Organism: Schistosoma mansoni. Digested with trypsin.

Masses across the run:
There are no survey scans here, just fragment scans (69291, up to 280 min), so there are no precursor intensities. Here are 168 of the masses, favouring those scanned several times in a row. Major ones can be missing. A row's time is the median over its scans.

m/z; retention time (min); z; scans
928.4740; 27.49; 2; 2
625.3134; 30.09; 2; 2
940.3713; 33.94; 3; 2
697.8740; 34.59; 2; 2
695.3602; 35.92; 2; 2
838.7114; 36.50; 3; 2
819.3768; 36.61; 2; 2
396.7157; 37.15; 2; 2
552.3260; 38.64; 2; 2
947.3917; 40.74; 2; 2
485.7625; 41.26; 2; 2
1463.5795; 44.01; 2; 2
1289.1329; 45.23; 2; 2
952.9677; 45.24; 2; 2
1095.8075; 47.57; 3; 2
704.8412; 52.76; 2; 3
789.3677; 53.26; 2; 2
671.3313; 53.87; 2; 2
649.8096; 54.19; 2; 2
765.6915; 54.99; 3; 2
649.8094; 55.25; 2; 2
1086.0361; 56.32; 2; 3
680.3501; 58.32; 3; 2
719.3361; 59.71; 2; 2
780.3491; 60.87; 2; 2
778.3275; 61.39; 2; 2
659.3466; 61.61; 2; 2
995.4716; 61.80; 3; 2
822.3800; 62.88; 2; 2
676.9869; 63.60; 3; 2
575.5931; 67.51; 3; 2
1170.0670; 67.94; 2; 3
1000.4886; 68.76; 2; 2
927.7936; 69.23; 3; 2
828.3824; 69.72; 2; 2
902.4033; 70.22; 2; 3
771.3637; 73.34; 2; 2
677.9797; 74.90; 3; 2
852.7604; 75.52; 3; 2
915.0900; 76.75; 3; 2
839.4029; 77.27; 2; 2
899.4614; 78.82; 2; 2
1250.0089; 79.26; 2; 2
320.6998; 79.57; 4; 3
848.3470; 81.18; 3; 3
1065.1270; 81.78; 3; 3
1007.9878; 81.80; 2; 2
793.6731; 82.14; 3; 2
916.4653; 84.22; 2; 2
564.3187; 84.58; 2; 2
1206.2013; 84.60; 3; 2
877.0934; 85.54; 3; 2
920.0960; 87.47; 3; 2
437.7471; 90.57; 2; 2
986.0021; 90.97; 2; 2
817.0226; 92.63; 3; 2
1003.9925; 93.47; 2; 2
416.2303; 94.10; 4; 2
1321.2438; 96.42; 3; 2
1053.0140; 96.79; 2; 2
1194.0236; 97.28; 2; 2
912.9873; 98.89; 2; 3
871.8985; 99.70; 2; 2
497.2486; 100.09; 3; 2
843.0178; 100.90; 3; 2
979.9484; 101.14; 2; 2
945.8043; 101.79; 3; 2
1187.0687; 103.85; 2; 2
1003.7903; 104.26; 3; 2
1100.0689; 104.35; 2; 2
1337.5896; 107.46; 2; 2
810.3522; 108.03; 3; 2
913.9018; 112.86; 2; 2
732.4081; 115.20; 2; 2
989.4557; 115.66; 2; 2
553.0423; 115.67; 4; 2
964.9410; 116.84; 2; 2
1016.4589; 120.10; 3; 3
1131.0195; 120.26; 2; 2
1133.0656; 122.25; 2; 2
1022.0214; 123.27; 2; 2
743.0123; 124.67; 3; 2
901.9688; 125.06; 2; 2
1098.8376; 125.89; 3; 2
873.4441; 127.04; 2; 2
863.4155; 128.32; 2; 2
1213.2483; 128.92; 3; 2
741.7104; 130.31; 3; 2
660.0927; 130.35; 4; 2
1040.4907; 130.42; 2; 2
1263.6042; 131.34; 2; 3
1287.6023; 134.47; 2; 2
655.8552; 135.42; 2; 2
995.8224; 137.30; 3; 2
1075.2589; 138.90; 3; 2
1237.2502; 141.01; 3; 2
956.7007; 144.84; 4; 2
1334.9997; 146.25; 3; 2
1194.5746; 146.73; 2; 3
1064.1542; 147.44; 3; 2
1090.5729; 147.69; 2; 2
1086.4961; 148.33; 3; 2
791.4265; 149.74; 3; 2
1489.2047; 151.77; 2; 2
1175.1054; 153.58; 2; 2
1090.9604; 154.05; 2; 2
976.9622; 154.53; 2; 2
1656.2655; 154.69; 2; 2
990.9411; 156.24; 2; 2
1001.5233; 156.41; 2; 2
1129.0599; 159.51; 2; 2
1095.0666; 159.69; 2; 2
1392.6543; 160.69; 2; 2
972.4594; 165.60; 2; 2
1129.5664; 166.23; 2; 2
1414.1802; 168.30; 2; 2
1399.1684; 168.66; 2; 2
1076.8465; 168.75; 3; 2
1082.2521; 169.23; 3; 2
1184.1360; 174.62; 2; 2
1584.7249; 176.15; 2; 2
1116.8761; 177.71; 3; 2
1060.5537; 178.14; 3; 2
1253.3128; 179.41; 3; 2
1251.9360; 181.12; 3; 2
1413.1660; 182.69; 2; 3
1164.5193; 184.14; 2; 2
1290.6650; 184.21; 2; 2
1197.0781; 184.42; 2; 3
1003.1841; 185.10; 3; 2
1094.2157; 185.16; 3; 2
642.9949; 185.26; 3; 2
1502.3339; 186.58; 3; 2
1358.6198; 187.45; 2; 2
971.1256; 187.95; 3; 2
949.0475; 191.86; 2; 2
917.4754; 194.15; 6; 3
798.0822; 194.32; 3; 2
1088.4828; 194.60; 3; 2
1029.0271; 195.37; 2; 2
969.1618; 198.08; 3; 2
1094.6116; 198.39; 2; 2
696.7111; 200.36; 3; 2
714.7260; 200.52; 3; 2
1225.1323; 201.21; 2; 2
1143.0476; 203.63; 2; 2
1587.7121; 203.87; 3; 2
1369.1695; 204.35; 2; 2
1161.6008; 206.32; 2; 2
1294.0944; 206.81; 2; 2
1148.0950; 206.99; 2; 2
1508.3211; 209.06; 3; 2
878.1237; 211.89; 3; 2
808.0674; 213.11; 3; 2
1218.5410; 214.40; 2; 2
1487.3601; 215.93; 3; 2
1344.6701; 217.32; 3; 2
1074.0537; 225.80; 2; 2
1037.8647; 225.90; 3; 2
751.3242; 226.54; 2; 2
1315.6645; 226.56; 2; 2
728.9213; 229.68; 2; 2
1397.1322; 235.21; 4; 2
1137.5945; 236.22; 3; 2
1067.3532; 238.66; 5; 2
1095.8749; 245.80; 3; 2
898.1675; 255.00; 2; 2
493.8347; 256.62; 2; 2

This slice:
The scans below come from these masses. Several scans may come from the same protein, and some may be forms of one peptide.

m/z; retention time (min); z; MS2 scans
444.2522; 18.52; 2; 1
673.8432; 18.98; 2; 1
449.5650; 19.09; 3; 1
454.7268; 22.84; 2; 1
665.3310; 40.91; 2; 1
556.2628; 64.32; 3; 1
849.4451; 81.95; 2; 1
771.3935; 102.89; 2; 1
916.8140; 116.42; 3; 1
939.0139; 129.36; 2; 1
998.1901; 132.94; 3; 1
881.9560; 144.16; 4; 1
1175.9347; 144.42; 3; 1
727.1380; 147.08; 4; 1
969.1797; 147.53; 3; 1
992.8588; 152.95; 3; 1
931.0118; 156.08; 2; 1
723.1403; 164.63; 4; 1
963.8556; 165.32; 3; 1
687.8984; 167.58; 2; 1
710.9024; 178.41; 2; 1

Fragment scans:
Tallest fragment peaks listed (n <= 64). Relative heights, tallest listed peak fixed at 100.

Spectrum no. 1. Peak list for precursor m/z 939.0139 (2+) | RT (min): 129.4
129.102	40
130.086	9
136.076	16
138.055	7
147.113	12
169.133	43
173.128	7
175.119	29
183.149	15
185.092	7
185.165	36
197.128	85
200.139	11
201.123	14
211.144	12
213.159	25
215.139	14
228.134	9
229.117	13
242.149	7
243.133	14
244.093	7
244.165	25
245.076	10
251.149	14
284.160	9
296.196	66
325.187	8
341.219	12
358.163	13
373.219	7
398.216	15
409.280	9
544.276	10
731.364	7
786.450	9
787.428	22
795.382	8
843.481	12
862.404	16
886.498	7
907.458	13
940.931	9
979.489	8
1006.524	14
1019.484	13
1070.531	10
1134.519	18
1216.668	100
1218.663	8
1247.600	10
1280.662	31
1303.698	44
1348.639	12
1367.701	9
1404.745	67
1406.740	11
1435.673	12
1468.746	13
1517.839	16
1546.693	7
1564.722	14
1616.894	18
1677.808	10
Peptide call: PVVITSPIYGSM[Oxidation]TGIIGR (very likely, 90%)
Assignments:
1216.67	y12-CH4SO+
197.13	b2+
1404.75	y14-CH4SO+
296.20	b3+
1303.70	y13-CH4SO+
169.13	a2+
1280.66	y12+
175.12	y1+
1616.89	y16-CH4SO+
136.08	imm(Y)
1006.52	y10-CH4SO+
1468.75	y14+
907.46	y9+
341.22	int GIIG
1070.53	y10+
1367.70	y13+
786.45	y8-CH4SO+
409.28	b4+

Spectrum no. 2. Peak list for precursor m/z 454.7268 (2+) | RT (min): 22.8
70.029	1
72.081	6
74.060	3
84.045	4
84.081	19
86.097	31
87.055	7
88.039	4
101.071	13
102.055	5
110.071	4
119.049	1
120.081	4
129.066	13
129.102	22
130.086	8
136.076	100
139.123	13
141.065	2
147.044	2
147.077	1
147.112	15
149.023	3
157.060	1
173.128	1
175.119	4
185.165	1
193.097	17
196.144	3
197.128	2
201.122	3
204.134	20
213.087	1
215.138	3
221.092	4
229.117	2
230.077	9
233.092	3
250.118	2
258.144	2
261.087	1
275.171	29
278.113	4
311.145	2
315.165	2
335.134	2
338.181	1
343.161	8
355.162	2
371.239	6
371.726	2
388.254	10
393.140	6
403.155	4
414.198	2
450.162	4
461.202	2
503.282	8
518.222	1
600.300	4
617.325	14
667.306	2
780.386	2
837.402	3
Peptide call: AGYNDIAGK (near certain, 99%)
Assignments:
136.08	imm(Y)
86.10	imm(L/I)
275.17	y3+
129.10	y1-H2O+
204.13	y2+
84.08	imm(K-NH3)
193.10	int GY-CO
147.11	y1+
617.33	y6+
129.07	b2+
101.07	a2+
388.25	y4+
230.08	int ND
343.16	int NDI
503.28	y5+
130.09	y1-NH3+
87.06	imm(N)
393.14	int YND
450.16	int GYND
600.30	y6-NH3+
88.04	imm(D)
221.09	int GY
278.11	int YN
837.40	y8+
201.12	int DI-CO
780.39	y7+
414.20	int NDIA
250.12	int YN-CO
229.12	int DI
258.14	y3-NH3+
335.13	int GYN

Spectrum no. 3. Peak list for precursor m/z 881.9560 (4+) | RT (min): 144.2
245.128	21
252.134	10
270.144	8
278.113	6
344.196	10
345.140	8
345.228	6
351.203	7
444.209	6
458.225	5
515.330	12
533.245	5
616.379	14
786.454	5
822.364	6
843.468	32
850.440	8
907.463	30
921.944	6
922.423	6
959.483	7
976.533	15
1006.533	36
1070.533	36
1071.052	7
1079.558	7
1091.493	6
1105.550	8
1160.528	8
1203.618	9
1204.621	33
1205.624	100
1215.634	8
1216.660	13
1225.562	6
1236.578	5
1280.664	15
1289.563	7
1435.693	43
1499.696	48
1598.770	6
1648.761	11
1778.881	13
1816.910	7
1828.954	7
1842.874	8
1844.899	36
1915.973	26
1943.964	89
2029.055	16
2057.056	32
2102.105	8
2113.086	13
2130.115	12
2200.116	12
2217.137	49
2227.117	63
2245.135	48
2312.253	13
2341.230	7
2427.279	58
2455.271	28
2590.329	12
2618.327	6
Compared with scan 1, this peptide measures about 1647.78 Da heavier. The peaks in common include that scan's y9+, y10+ and y12+. Shifted by that mass: scan 1's b2+ to 1844.90 (b18+ here), b3+ to 1943.96 (b19+ here), b4+ to 2057.06 (b20+ here).
Peptide call: DGFGRPFAGGESVSQRPVVITSPIYGSM[Oxidation]TGIIGR (very likely, 90%)
Assignments:
1943.96	b19+
2227.12	b22-H2O+
2427.28	a24+
2217.14	a22+
2245.14	b22+
1070.53	y10+
1006.53	y10-CH4SO+
1844.90	b18+
2057.06	b20+
843.47	y9-CH4SO+
907.46	y9+
2455.27	b24+
1915.97	a19+
2029.06	a20+
1280.66	y12+
616.38	y6+
1216.66	y12-CH4SO+
515.33	y5+
2590.33	a25+
1648.76	b16+
1160.53	b12-H2O+
850.44	y8+
1071.05	b21-NH3++
1816.91	a18+
1079.56	b21++
2618.33	b25+
444.21	b9-H2O++
1091.49	b11+
345.23	y3+
533.25	b5+

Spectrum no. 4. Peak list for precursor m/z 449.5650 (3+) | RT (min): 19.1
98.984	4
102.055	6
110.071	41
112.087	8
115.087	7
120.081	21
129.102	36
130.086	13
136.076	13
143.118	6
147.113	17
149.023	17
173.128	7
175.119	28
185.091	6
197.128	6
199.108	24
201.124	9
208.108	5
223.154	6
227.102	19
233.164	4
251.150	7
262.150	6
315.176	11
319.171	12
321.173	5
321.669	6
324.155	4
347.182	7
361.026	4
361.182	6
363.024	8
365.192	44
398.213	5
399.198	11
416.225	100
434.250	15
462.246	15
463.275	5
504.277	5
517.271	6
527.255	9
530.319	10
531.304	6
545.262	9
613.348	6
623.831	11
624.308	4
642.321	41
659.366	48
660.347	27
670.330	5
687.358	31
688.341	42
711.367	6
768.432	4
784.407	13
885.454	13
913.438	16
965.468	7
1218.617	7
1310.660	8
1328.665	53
Peptide call: QPRPPEPEPSGR (near certain, 99%)
Assignments:
416.23	y4+
365.19	b3-NH3+
688.34	b6-NH3+
642.32	y6+
687.36	b6-H2O+
175.12	y1+
199.11	int PE-CO
227.10	int PE
913.44	b8-H2O+
462.25	b4-NH3+
784.41	b7-H2O+
319.17	y3+
399.20	y4-NH3+
545.26	y5+
527.26	y5-H2O+
112.09	imm(R-NH3)
1218.62	y11+
965.47	y9+
185.09	int PS
321.67	y6++
102.06	imm(E)
398.21	y4-H2O+
208.11	b2-H2O+
624.31	y6-H2O+
324.16	int PPE

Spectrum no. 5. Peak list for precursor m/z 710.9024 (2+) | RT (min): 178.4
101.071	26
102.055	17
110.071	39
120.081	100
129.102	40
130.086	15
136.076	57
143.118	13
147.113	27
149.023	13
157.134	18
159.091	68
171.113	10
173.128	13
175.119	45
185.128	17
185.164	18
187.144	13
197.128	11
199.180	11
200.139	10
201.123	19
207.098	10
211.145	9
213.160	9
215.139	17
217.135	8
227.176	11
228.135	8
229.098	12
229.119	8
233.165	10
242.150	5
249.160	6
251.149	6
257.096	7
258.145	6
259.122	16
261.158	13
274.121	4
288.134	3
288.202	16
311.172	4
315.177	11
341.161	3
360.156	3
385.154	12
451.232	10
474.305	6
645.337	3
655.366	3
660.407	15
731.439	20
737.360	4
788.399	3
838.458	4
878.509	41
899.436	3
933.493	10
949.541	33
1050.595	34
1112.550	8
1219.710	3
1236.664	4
Peptide call: ALWTAFASVISVR (near certain, 99%)
Assignments:
120.08	imm(F)
159.09	imm(W)
175.12	y1+
878.51	y8+
1050.60	y10+
949.54	y9+
731.44	y7+
157.13	a2+
185.13	b2+
660.41	y6+
474.31	y4+
258.15	int ASV
1236.66	y11+

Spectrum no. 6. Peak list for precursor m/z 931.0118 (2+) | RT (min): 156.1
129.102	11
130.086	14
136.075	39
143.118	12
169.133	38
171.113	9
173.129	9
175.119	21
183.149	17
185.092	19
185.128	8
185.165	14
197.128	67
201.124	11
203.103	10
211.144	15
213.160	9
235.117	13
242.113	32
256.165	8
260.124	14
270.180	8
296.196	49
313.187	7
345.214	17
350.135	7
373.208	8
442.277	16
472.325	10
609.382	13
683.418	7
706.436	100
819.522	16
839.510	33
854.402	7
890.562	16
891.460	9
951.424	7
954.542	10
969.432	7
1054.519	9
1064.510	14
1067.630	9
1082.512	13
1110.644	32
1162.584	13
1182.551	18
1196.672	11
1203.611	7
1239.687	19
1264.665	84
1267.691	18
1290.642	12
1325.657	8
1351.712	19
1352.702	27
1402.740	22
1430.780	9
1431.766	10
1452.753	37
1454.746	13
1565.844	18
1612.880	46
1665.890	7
Relative to scan 1, the neutral mass is about 16.00 Da lighter. The peaks in common include that scan's b2+, b3+ and y1+. Moved by the same mass: that scan's y9+ to 891.46, y10+ to 1054.52, y12+ to 1264.67, y13+ to 1351.71, y14+ to 1452.75.
Peptide call: PVVITSPIYGSMTGIIGR (very likely, 90%)
Assignments:
1264.67	y12+
197.13	b2+
296.20	b3+
136.08	imm(Y)
169.13	a2+
1452.75	y14+
175.12	y1+
1351.71	y13+
1565.84	y15+
1054.52	y10+
891.46	y9+

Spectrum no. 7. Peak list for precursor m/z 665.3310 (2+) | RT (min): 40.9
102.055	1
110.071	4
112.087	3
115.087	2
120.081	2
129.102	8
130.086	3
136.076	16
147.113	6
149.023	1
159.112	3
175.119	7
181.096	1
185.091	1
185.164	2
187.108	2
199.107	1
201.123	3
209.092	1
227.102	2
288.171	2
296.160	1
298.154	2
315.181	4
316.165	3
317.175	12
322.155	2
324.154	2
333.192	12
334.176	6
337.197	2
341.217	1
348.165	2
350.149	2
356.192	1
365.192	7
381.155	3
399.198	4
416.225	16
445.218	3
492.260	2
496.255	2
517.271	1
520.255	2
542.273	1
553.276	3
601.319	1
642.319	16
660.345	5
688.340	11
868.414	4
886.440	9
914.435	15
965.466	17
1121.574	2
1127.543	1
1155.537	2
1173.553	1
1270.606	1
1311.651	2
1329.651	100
Relative to scan 4, this peptide measures about 17.03 Da lighter. Shared peaks include scan 4's y1+, y4+, y6+ and y9+.
Peptide call: [Gln->pyro-Glu]-QPRPPEPEPSGR (near certain, 99%)
Assignments:
1329.65	precursor+
965.47	y9+
416.23	y4+
642.32	y6+
914.44	b8+
688.34	b6+
886.44	a8+
175.12	y1+
365.19	b3+
660.35	a6+
399.20	y4-NH3+
868.41	y8+
112.09	imm(R-NH3)
445.22	b4-NH3+
348.17	b3-NH3+
324.15	int PPE
1121.57	y10+
337.20	a3+
1155.54	b11+
209.09	b2+
102.06	imm(E)
1127.54	a11+
181.10	a2+
542.27	b5-NH3+

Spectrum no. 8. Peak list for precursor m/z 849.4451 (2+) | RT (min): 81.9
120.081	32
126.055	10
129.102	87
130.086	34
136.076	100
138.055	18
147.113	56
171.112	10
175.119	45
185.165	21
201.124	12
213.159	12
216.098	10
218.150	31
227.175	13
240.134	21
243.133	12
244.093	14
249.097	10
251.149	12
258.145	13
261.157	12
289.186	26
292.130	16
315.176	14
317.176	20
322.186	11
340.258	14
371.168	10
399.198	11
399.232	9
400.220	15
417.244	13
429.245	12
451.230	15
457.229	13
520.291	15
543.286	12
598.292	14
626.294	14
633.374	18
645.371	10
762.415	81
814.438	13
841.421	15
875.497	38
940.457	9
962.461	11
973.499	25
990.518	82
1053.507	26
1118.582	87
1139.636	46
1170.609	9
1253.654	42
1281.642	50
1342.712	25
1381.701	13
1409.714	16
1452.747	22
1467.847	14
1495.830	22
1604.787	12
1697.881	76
Peptide call: RTYVLEIDQYQAAK (near certain, 99%)
Assignments:
136.08	imm(Y)
1118.58	b9+
129.10	y1-H2O+
990.52	b8+
762.42	b6+
1697.88	precursor+
147.11	y1+
1281.64	b10+
1253.65	a10+
875.50	b7+
130.09	y1-NH3+
218.15	y2+
289.19	y3+
973.50	b8-NH3+
185.17	int VL-CO
633.37	b5+
1409.71	b11+
292.13	int QY
400.22	y4-NH3+
520.29	b4+
244.09	int DQ
417.24	y4+
1381.70	a11+
429.25	b7-H2O++
243.13	int LE
201.12	y2-NH3+
213.16	int VL
216.10	int DQ-CO
399.23	y4-H2O+

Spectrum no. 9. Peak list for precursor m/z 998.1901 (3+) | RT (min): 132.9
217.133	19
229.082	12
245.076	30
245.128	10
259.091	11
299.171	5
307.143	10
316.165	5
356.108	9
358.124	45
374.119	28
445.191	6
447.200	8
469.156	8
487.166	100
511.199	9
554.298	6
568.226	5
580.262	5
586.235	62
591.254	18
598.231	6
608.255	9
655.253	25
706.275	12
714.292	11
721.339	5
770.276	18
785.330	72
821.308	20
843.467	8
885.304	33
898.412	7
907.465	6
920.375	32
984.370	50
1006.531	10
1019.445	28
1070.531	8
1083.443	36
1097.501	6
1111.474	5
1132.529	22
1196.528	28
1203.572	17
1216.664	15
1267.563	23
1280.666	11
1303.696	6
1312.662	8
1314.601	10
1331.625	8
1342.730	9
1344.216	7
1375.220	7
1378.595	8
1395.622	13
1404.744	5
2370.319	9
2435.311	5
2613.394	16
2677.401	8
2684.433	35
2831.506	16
Relative to scan 3, this peptide measures about 532.25 Da lighter. The peaks in common include scan 3's y9+, y10+ and y12+. Moved by the same mass: that scan's b18+ to 1312.66 (b13+ here).
Peptide call: PFAGGESVSQRPVVITSPIYGSM[Oxidation]TGIIGR (toss-up, 60%) / another sequence or form (toss-up, 40%)
Assignments:
2684.43	y27-CH4SO+
217.13	a2+
2613.39	y26-CH4SO+
2831.51	y28-CH4SO+
1216.66	y12-CH4SO+
1280.67	y12+
1006.53	y10-CH4SO+
245.13	b2+
2370.32	y23-CH4SO+
843.47	y9-CH4SO+
1070.53	y10+
2677.40	y26+
1312.66	b13+
907.47	y9+
1303.70	y13-CH4SO+
1404.74	y14-CH4SO+
316.17	b3+

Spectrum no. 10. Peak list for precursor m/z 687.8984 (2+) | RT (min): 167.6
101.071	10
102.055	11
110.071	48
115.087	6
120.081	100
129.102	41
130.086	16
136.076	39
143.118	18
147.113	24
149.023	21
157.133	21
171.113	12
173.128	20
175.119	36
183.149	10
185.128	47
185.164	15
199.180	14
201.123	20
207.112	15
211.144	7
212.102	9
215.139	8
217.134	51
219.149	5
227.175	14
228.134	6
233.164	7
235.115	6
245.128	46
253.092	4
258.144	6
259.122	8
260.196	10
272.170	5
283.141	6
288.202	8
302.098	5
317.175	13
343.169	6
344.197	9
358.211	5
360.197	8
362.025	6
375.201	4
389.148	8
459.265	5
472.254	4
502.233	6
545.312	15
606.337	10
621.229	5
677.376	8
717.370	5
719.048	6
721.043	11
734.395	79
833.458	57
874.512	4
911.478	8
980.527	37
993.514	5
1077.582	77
Peptide call: IALPFVGAFVGQR (near certain, 99%)
Assignments:
120.08	imm(F)
734.40	y7+
1077.58	y10+
833.46	y8+
217.13	int PF-CO
185.13	b2+
245.13	int PF
980.53	y9+
175.12	y1+
157.13	a2+
183.15	int LP-CO
101.07	imm(Q)
606.34	y5+
344.20	int PFV
677.38	y6+
360.20	y3+
211.14	int LP
228.13	int VGA
343.17	y3-NH3+
459.27	y4+
717.37	y7-NH3+
358.21	int LPF
472.25	int PFVGA
375.20	int FVGA

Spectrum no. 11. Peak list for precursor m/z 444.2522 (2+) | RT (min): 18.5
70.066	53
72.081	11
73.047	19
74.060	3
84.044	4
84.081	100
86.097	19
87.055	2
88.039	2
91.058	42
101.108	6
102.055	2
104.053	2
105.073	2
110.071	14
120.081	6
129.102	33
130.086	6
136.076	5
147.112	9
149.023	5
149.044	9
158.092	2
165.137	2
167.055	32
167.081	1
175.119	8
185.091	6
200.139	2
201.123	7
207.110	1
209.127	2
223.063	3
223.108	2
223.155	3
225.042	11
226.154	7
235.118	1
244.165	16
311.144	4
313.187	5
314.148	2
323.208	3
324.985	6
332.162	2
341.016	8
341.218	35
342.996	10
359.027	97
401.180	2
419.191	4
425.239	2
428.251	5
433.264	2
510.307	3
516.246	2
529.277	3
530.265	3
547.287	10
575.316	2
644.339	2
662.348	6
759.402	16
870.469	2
Peptide call: KPSFSPPK (near certain, 99%)
Assignments:
84.08	imm(K-NH3)
70.07	imm(P)
341.22	y3+
129.10	y1-H2O+
244.17	y2+
759.40	y7+
547.29	b5+
147.11	y1+
226.15	b2+
130.09	y1-NH3+
101.11	a1+
120.08	imm(F)
662.35	y6+
313.19	b3+
428.25	y4+
419.19	int PSFS
529.28	b5-H2O+
323.21	y3-H2O+
332.16	int PSF
314.15	int PSF-H2O
516.25	int PSFSP
575.32	y5+
644.34	b6+
209.13	b2-NH3+

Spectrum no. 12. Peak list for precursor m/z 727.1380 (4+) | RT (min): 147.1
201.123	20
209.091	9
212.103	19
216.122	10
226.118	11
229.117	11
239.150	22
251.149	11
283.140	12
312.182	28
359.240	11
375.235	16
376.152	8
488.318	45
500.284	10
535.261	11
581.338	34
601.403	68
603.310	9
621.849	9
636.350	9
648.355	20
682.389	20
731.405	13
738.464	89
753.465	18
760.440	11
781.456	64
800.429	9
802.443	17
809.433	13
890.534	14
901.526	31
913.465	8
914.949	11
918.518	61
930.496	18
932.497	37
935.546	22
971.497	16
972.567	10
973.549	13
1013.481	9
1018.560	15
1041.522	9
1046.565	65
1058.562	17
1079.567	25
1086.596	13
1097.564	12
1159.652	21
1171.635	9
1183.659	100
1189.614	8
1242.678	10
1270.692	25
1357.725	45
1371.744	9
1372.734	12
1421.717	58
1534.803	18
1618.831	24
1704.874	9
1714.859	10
Peptide call: VRPLDTVHQLM[Oxidation]DLTSPNAYHLIVTR (near certain, 99%)
Assignments:
1183.66	y10+
738.46	y6+
601.40	y5+
1046.57	b9+
781.46	b7+
918.52	b8+
1421.72	b12+
488.32	y4+
1357.73	b12-CH4SO+
581.34	b5+
901.53	y7+
1270.69	y11+
1618.83	b14-NH3+
239.15	b2-NH3+
1159.65	b10+
201.12	int TV
682.39	b6+
212.10	int PN
1534.80	b13+
753.47	a7+
930.50	y16++
375.24	y3+
809.43	b14-H2O++
1086.60	y9+
283.14	int PNA
229.12	int LD
251.15	int HL
972.57	y8+
800.43	y14++
1704.87	b15-H2O+
1371.74	y12+
376.15	int LM[Oxidation]D

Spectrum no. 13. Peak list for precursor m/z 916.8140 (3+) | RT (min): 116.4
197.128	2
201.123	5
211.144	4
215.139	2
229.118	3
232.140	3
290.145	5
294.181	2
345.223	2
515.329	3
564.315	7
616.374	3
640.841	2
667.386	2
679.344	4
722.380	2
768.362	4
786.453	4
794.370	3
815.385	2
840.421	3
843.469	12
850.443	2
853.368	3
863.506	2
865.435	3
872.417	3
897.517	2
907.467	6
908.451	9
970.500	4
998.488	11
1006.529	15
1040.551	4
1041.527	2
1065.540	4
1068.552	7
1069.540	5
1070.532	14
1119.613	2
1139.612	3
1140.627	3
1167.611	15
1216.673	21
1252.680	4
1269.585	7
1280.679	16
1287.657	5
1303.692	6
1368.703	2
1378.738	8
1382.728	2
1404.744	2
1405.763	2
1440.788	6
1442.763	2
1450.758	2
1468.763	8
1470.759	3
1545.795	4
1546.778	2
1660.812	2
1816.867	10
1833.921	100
Relative to scan 3, the neutral mass is about 776.37 Da lighter. Recurring here: that scan's y3+, y5+, y6+, y8+, y9+ and y10+. Moved by the same mass: scan 3's b19+ to 1167.61 (b12+ here), b20+ to 1280.68 (b13+ here), b22+ to 1468.76 (b15+ here).
Peptide call: AGGESVSQRPVVITSPIYGSM[Oxidation]TGIIGR (near certain, 99%)
Assignments:
1280.68	b13+
1006.53	y10-CH4SO+
1167.61	b12+
1070.53	y10+
843.47	y9-CH4SO+
1468.76	b15+
1068.55	b11+
907.47	y9+
1303.69	y13-CH4SO+
1287.66	b26++
1040.55	a11+
872.42	b9+
1139.61	a12+
616.37	y6+
515.33	y5+
232.14	y2+
640.84	b13++
345.22	y3+
1450.76	b15-H2O+
1119.61	y11-CH4SO+
1404.74	y14-CH4SO+
850.44	y8+

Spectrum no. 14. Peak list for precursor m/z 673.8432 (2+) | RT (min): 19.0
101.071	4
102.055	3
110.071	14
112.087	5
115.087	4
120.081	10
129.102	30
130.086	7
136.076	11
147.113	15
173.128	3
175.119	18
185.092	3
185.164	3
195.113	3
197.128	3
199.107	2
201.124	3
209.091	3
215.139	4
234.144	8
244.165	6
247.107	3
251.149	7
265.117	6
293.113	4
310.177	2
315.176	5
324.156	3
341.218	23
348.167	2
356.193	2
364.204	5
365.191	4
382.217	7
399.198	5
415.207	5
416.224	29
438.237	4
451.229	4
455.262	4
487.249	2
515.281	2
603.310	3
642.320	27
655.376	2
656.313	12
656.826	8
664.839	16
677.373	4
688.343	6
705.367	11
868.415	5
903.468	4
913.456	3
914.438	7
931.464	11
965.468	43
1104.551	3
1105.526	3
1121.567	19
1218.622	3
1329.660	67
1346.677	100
Same neutral mass as scan 4, in a different charge state and at about the same time. The peaks in common include that scan's y1+, y4+, y6+, y9+ and y11+.
Peptide call: QPRPPEPEPSGR (near certain, 99%)
Assignments:
1346.68	precursor+
965.47	y9+
416.22	y4+
642.32	y6+
1121.57	y10+
175.12	y1+
664.84	precursor-H2O++
705.37	b6+
931.46	b8+
914.44	b8-NH3+
382.22	b3+
688.34	b6-NH3+
399.20	y4-NH3+
112.09	imm(R-NH3)
868.42	y8+
365.19	b3-NH3+
903.47	a8+
677.37	a6+
101.07	a1+
1218.62	y11+
102.06	imm(E)
209.09	b2-NH3+
913.46	b8-H2O+
324.16	int PPE
1104.55	y10-NH3+

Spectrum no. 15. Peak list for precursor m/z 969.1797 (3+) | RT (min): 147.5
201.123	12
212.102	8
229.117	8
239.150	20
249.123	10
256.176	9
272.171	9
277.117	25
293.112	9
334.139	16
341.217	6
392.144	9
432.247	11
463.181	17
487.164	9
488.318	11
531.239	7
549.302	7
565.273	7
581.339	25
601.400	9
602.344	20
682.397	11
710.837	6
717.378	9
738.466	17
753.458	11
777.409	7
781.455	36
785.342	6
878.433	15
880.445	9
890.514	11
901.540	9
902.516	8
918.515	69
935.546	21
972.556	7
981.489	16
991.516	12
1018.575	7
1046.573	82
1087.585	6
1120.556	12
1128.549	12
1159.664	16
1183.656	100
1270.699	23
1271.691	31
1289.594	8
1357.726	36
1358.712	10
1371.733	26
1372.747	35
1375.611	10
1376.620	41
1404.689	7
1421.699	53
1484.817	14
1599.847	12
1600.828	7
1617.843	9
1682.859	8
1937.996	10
The same neutral mass as scan 12, in a different charge state and at about the same time. Shared peaks include scan 12's b10+, y4+, y5+, y6+, y8+, y10+, y11+ and y12+.
Peptide call: VRPLDTVHQLM[Oxidation]DLTSPNAYHLIVTR (near certain, 99%)
Assignments:
1183.66	y10+
1046.57	b9+
918.52	b8+
781.46	b7+
1357.73	b12-CH4SO+
1372.75	y12+ isotope
1271.69	y11+ isotope
1371.73	y12+
581.34	b5+
1270.70	y11+
239.15	b2-NH3+
738.47	y6+
1159.66	b10+
1484.82	y13+
201.12	int TV
1599.85	y14+
753.46	a7+
488.32	y4+
890.51	a8+
1617.84	b14-H2O+
256.18	b2+
601.40	y5+
229.12	int LD
212.10	int PN
1404.69	b12-NH3+
1018.58	a9+
972.56	y8+
Probable second peptide in the scan: ADFEVSC[Carbamidomethyl]FTYDGIDAVK [z=2] - b3+ 334.14, y4+ 432.25, b4+ 463.18, y7+ 717.38, y8+ 880.45, y9+ 981.49, y10+ 1128.55, y12+ 1375.61

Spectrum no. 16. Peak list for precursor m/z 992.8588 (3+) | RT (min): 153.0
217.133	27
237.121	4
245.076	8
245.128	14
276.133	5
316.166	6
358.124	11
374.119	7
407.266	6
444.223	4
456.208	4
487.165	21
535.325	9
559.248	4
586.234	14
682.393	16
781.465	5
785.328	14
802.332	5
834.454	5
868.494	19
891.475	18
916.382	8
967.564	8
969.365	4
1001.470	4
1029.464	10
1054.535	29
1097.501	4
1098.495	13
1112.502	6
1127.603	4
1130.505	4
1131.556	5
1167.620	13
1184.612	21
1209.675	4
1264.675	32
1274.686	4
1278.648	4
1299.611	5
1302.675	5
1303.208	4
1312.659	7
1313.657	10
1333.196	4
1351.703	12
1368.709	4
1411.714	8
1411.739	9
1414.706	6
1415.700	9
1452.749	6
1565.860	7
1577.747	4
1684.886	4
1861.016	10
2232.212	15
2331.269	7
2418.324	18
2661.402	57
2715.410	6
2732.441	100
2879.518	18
Compared with scan 6, this peptide measures about 1115.55 Da heavier. Recurring here: that scan's y9+, y10+, y12+, y13+, y14+ and y15+. Shifted by that mass: that scan's b2+ to 1312.66 (b13+ here), b3+ to 1411.74 (b14+ here).
Peptide call: PFAGGESVSQRPVVITSPIYGSMTGIIGR (near certain, 99%)
Assignments:
2732.44	y27+
2661.40	y26+
1264.68	y12+
1054.54	y10+
217.13	a2+
891.48	y9+
2879.52	y28+
2418.32	y23+
2232.21	y21+
245.13	b2+
1167.62	y11+
1351.70	y13+
1313.66	b13+ isotope
1861.02	y18+
1411.74	b14+
2331.27	y22+
1565.86	y15+
1312.66	b13+
316.17	b3+
1452.75	y14+
2715.41	y27-NH3+
834.45	y8+
276.13	int FAG
1302.68	y25++
1209.68	y23++
559.25	b6+

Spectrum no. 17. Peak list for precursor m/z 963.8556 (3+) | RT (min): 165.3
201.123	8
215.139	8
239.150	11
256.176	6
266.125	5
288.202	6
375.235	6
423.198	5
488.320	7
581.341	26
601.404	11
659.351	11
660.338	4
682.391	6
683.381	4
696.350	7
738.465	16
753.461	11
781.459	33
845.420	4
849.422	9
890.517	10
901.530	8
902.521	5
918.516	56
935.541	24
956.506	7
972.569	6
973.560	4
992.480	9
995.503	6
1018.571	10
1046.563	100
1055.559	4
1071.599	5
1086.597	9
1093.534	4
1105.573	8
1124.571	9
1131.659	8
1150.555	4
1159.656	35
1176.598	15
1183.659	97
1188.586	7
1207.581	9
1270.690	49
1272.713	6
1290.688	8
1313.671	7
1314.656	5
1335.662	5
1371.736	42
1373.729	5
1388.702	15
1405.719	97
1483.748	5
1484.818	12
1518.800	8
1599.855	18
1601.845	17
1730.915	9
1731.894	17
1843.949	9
Compared with scan 15, the neutral mass is about 15.97 Da lighter. The peaks in common include that scan's y5+, y6+, y8+, y10+, y11+, y12+, y13+ and y14+.
Peptide call: VRPLDTVHQLMDLTSPNAYHLIVTR (near certain, 99%)
Assignments:
1046.56	b9+
1183.66	y10+
1405.72	b12+
918.52	b8+
1270.69	y11+
1371.74	y12+
1159.66	b10+
781.46	b7+
581.34	b5+
1599.86	y14+
1601.85	b14-H2O+
738.47	y6+
1388.70	b12-NH3+
1484.82	y13+
753.46	a7+
239.15	b2-NH3+
601.40	y5+
890.52	a8+
1730.92	y15+
1086.60	y9+
1843.95	y16+
1131.66	a10+
901.53	y7+
201.12	int TV
1518.80	b13+
1290.69	b11+
215.14	int LT
696.35	int PNAYHL
488.32	y4+
375.24	y3+
1272.71	b11-H2O+
682.39	b6+
972.57	y8+
256.18	b2+
266.13	int HQ
845.42	b15-NH3++

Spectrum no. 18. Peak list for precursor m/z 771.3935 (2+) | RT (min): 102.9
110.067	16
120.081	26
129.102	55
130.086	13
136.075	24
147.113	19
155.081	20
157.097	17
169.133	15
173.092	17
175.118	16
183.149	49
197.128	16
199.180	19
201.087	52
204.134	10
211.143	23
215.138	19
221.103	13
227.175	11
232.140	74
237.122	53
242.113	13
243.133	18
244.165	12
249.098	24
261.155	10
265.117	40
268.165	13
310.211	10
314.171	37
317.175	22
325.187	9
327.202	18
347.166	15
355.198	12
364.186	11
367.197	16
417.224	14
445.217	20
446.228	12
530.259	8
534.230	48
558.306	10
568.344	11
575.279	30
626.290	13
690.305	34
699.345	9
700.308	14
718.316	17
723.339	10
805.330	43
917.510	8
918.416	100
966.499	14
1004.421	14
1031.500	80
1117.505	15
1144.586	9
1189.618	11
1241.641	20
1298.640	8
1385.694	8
Peptide call: TYVLEIDQYQAAK (very likely, 90%)
Assignments:
129.10	y1-H2O+
237.12	a2+
265.12	b2+
136.08	imm(Y)
147.11	y1+
130.09	y1-NH3+
364.19	b3+

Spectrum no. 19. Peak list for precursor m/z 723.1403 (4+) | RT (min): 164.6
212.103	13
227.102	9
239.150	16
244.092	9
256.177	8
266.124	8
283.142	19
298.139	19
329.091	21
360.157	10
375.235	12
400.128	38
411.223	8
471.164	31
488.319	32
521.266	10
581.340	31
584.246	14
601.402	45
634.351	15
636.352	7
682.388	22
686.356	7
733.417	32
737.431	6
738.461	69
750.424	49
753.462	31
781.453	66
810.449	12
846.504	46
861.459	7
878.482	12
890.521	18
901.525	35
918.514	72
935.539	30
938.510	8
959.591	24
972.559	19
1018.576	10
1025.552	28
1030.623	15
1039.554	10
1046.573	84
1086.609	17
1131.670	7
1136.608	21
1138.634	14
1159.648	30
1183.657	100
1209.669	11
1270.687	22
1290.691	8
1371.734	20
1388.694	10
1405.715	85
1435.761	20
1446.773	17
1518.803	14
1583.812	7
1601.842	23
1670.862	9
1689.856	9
The same neutral mass as scan 17, in a different charge state. Recurring here: that scan's y5+, y6+, y7+, y8+, y9+, y10+, y11+ and y12+.
Peptide call: VRPLDTVHQLMDLTSPNAYHLIVTR (near certain, 99%)
Assignments:
1183.66	y10+
1405.72	b12+
1046.57	b9+
918.51	b8+
738.46	y6+
781.45	b7+
601.40	y5+
901.53	y7+
488.32	y4+
581.34	b5+
753.46	a7+
1159.65	b10+
1601.84	b14-H2O+
1270.69	y11+
682.39	b6+
1371.73	y12+
283.14	int PNA
972.56	y8+
890.52	a8+
1086.61	y9+
239.15	b2-NH3+
1518.80	b13+
212.10	int PN
375.24	y3+
1018.58	a9+
360.16	int LMD
1388.69	b12-NH3+
1689.86	b15-NH3+
256.18	b2+
1290.69	b11+
266.12	int HQ

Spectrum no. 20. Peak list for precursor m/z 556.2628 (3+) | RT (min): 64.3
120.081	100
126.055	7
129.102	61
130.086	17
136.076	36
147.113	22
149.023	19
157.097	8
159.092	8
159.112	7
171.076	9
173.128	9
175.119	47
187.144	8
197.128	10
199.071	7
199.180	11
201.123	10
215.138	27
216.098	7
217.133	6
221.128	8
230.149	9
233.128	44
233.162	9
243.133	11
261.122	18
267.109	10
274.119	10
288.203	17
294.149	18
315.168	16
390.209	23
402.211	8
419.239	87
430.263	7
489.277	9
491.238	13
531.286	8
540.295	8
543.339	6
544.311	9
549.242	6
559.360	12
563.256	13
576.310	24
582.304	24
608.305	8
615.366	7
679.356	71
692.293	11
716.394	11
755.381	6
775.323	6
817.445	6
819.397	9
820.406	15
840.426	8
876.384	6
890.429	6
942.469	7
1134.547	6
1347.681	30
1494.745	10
Peptide call: DGFGRPFAGGESVSQR (very likely, 90%)
Assignments:
120.08	imm(F)
175.12	y1+
1347.68	y13+
576.31	y5+
390.21	y3+
315.17	int VSQ
1494.75	y14+
489.28	y4+
819.40	y8+
1134.55	y11+
890.43	y9+

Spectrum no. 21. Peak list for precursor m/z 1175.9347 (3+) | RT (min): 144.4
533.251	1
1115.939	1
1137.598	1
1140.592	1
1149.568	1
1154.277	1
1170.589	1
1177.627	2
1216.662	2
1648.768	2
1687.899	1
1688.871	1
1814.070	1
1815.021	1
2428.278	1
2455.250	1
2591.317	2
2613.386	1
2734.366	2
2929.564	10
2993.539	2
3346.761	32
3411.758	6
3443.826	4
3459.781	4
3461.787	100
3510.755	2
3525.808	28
Peptide call: DGFGRPFAGGESVSQRPVVITSPIYGSM[Oxidation]TGIIGR via the M+1 peak (toss-up, 55%) / another sequence or form (toss-up, 45%)
Assignments:
1648.77	b16+
1216.66	y12-CH4SO+
533.25	b5+
2455.25	b24+
1154.28	precursor-CH4SO+++
2613.39	y26-CH4SO+

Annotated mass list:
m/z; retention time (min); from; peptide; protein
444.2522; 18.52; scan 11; KPSFSPPK; Putative peripheral-type benzodiazepine receptor (G4VJX2)
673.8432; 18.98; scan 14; QPRPPEPEPSGR; Ceramidase (A0A3Q0KUG7)
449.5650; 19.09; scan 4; QPRPPEPEPSGR; Ceramidase (A0A3Q0KUG7)
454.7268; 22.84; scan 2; AGYNDIAGK; Ceramidase (A0A3Q0KUG7)
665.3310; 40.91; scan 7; [Gln->pyro-Glu]-QPRPPEPEPSGR; Ceramidase (A0A3Q0KUG7)
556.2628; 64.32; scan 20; DGFGRPFAGGESVSQR; Ceramidase (A0A3Q0KUG7)
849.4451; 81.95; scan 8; RTYVLEIDQYQAAK; Ceramidase (A0A3Q0KUG7)
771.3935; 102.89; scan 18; TYVLEIDQYQAAK; Ceramidase (A0A3Q0KUG7)
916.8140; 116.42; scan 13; AGGESVSQRPVVITSPIYGSM[Oxidation]TGIIGR; Ceramidase (A0A3Q0KUG7)
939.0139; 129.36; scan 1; PVVITSPIYGSM[Oxidation]TGIIGR; Ceramidase (A0A3Q0KUG7)
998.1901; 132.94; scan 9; PFAGGESVSQRPVVITSPIYGSM[Oxidation]TGIIGR (uncertain); Ceramidase (A0A3Q0KUG7), if the peptide is right
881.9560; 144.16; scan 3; DGFGRPFAGGESVSQRPVVITSPIYGSM[Oxidation]TGIIGR; Ceramidase (A0A3Q0KUG7)
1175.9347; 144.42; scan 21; DGFGRPFAGGESVSQRPVVITSPIYGSM[Oxidation]TGIIGR via the M+1 peak (uncertain); Ceramidase (A0A3Q0KUG7), if the peptide is right
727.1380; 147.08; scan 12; VRPLDTVHQLM[Oxidation]DLTSPNAYHLIVTR; Ceramidase (A0A3Q0KUG7)
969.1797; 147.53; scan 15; VRPLDTVHQLM[Oxidation]DLTSPNAYHLIVTR; Ceramidase (A0A3Q0KUG7)
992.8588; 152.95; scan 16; PFAGGESVSQRPVVITSPIYGSMTGIIGR; Ceramidase (A0A3Q0KUG7)
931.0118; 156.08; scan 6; PVVITSPIYGSMTGIIGR; Ceramidase (A0A3Q0KUG7)
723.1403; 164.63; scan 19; VRPLDTVHQLMDLTSPNAYHLIVTR; Ceramidase (A0A3Q0KUG7)
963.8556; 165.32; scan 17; VRPLDTVHQLMDLTSPNAYHLIVTR; Ceramidase (A0A3Q0KUG7)
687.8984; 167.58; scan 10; IALPFVGAFVGQR; Putative peripheral-type benzodiazepine receptor (G4VJX2)
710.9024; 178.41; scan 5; ALWTAFASVISVR; Putative peripheral-type benzodiazepine receptor (G4VJX2)

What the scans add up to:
- Scans 1, 2, 3, 4, 6, 7, 8, 12, 13, 14, 15, 16, 17, 18, 19 and 20: 10 peptides of Ceramidase (A0A3Q0KUG7). These scans cover residues 70-78, 117-141, 148-181, 370-383 and 390-401 of its 429 residues. Scans 9 and 21 may belong here too.
- Scans 5, 10 and 11: 3 peptides of Putative peripheral-type benzodiazepine receptor (G4VJX2). These scans cover residues 13-25, 39-46 and 139-151 of its 159 residues.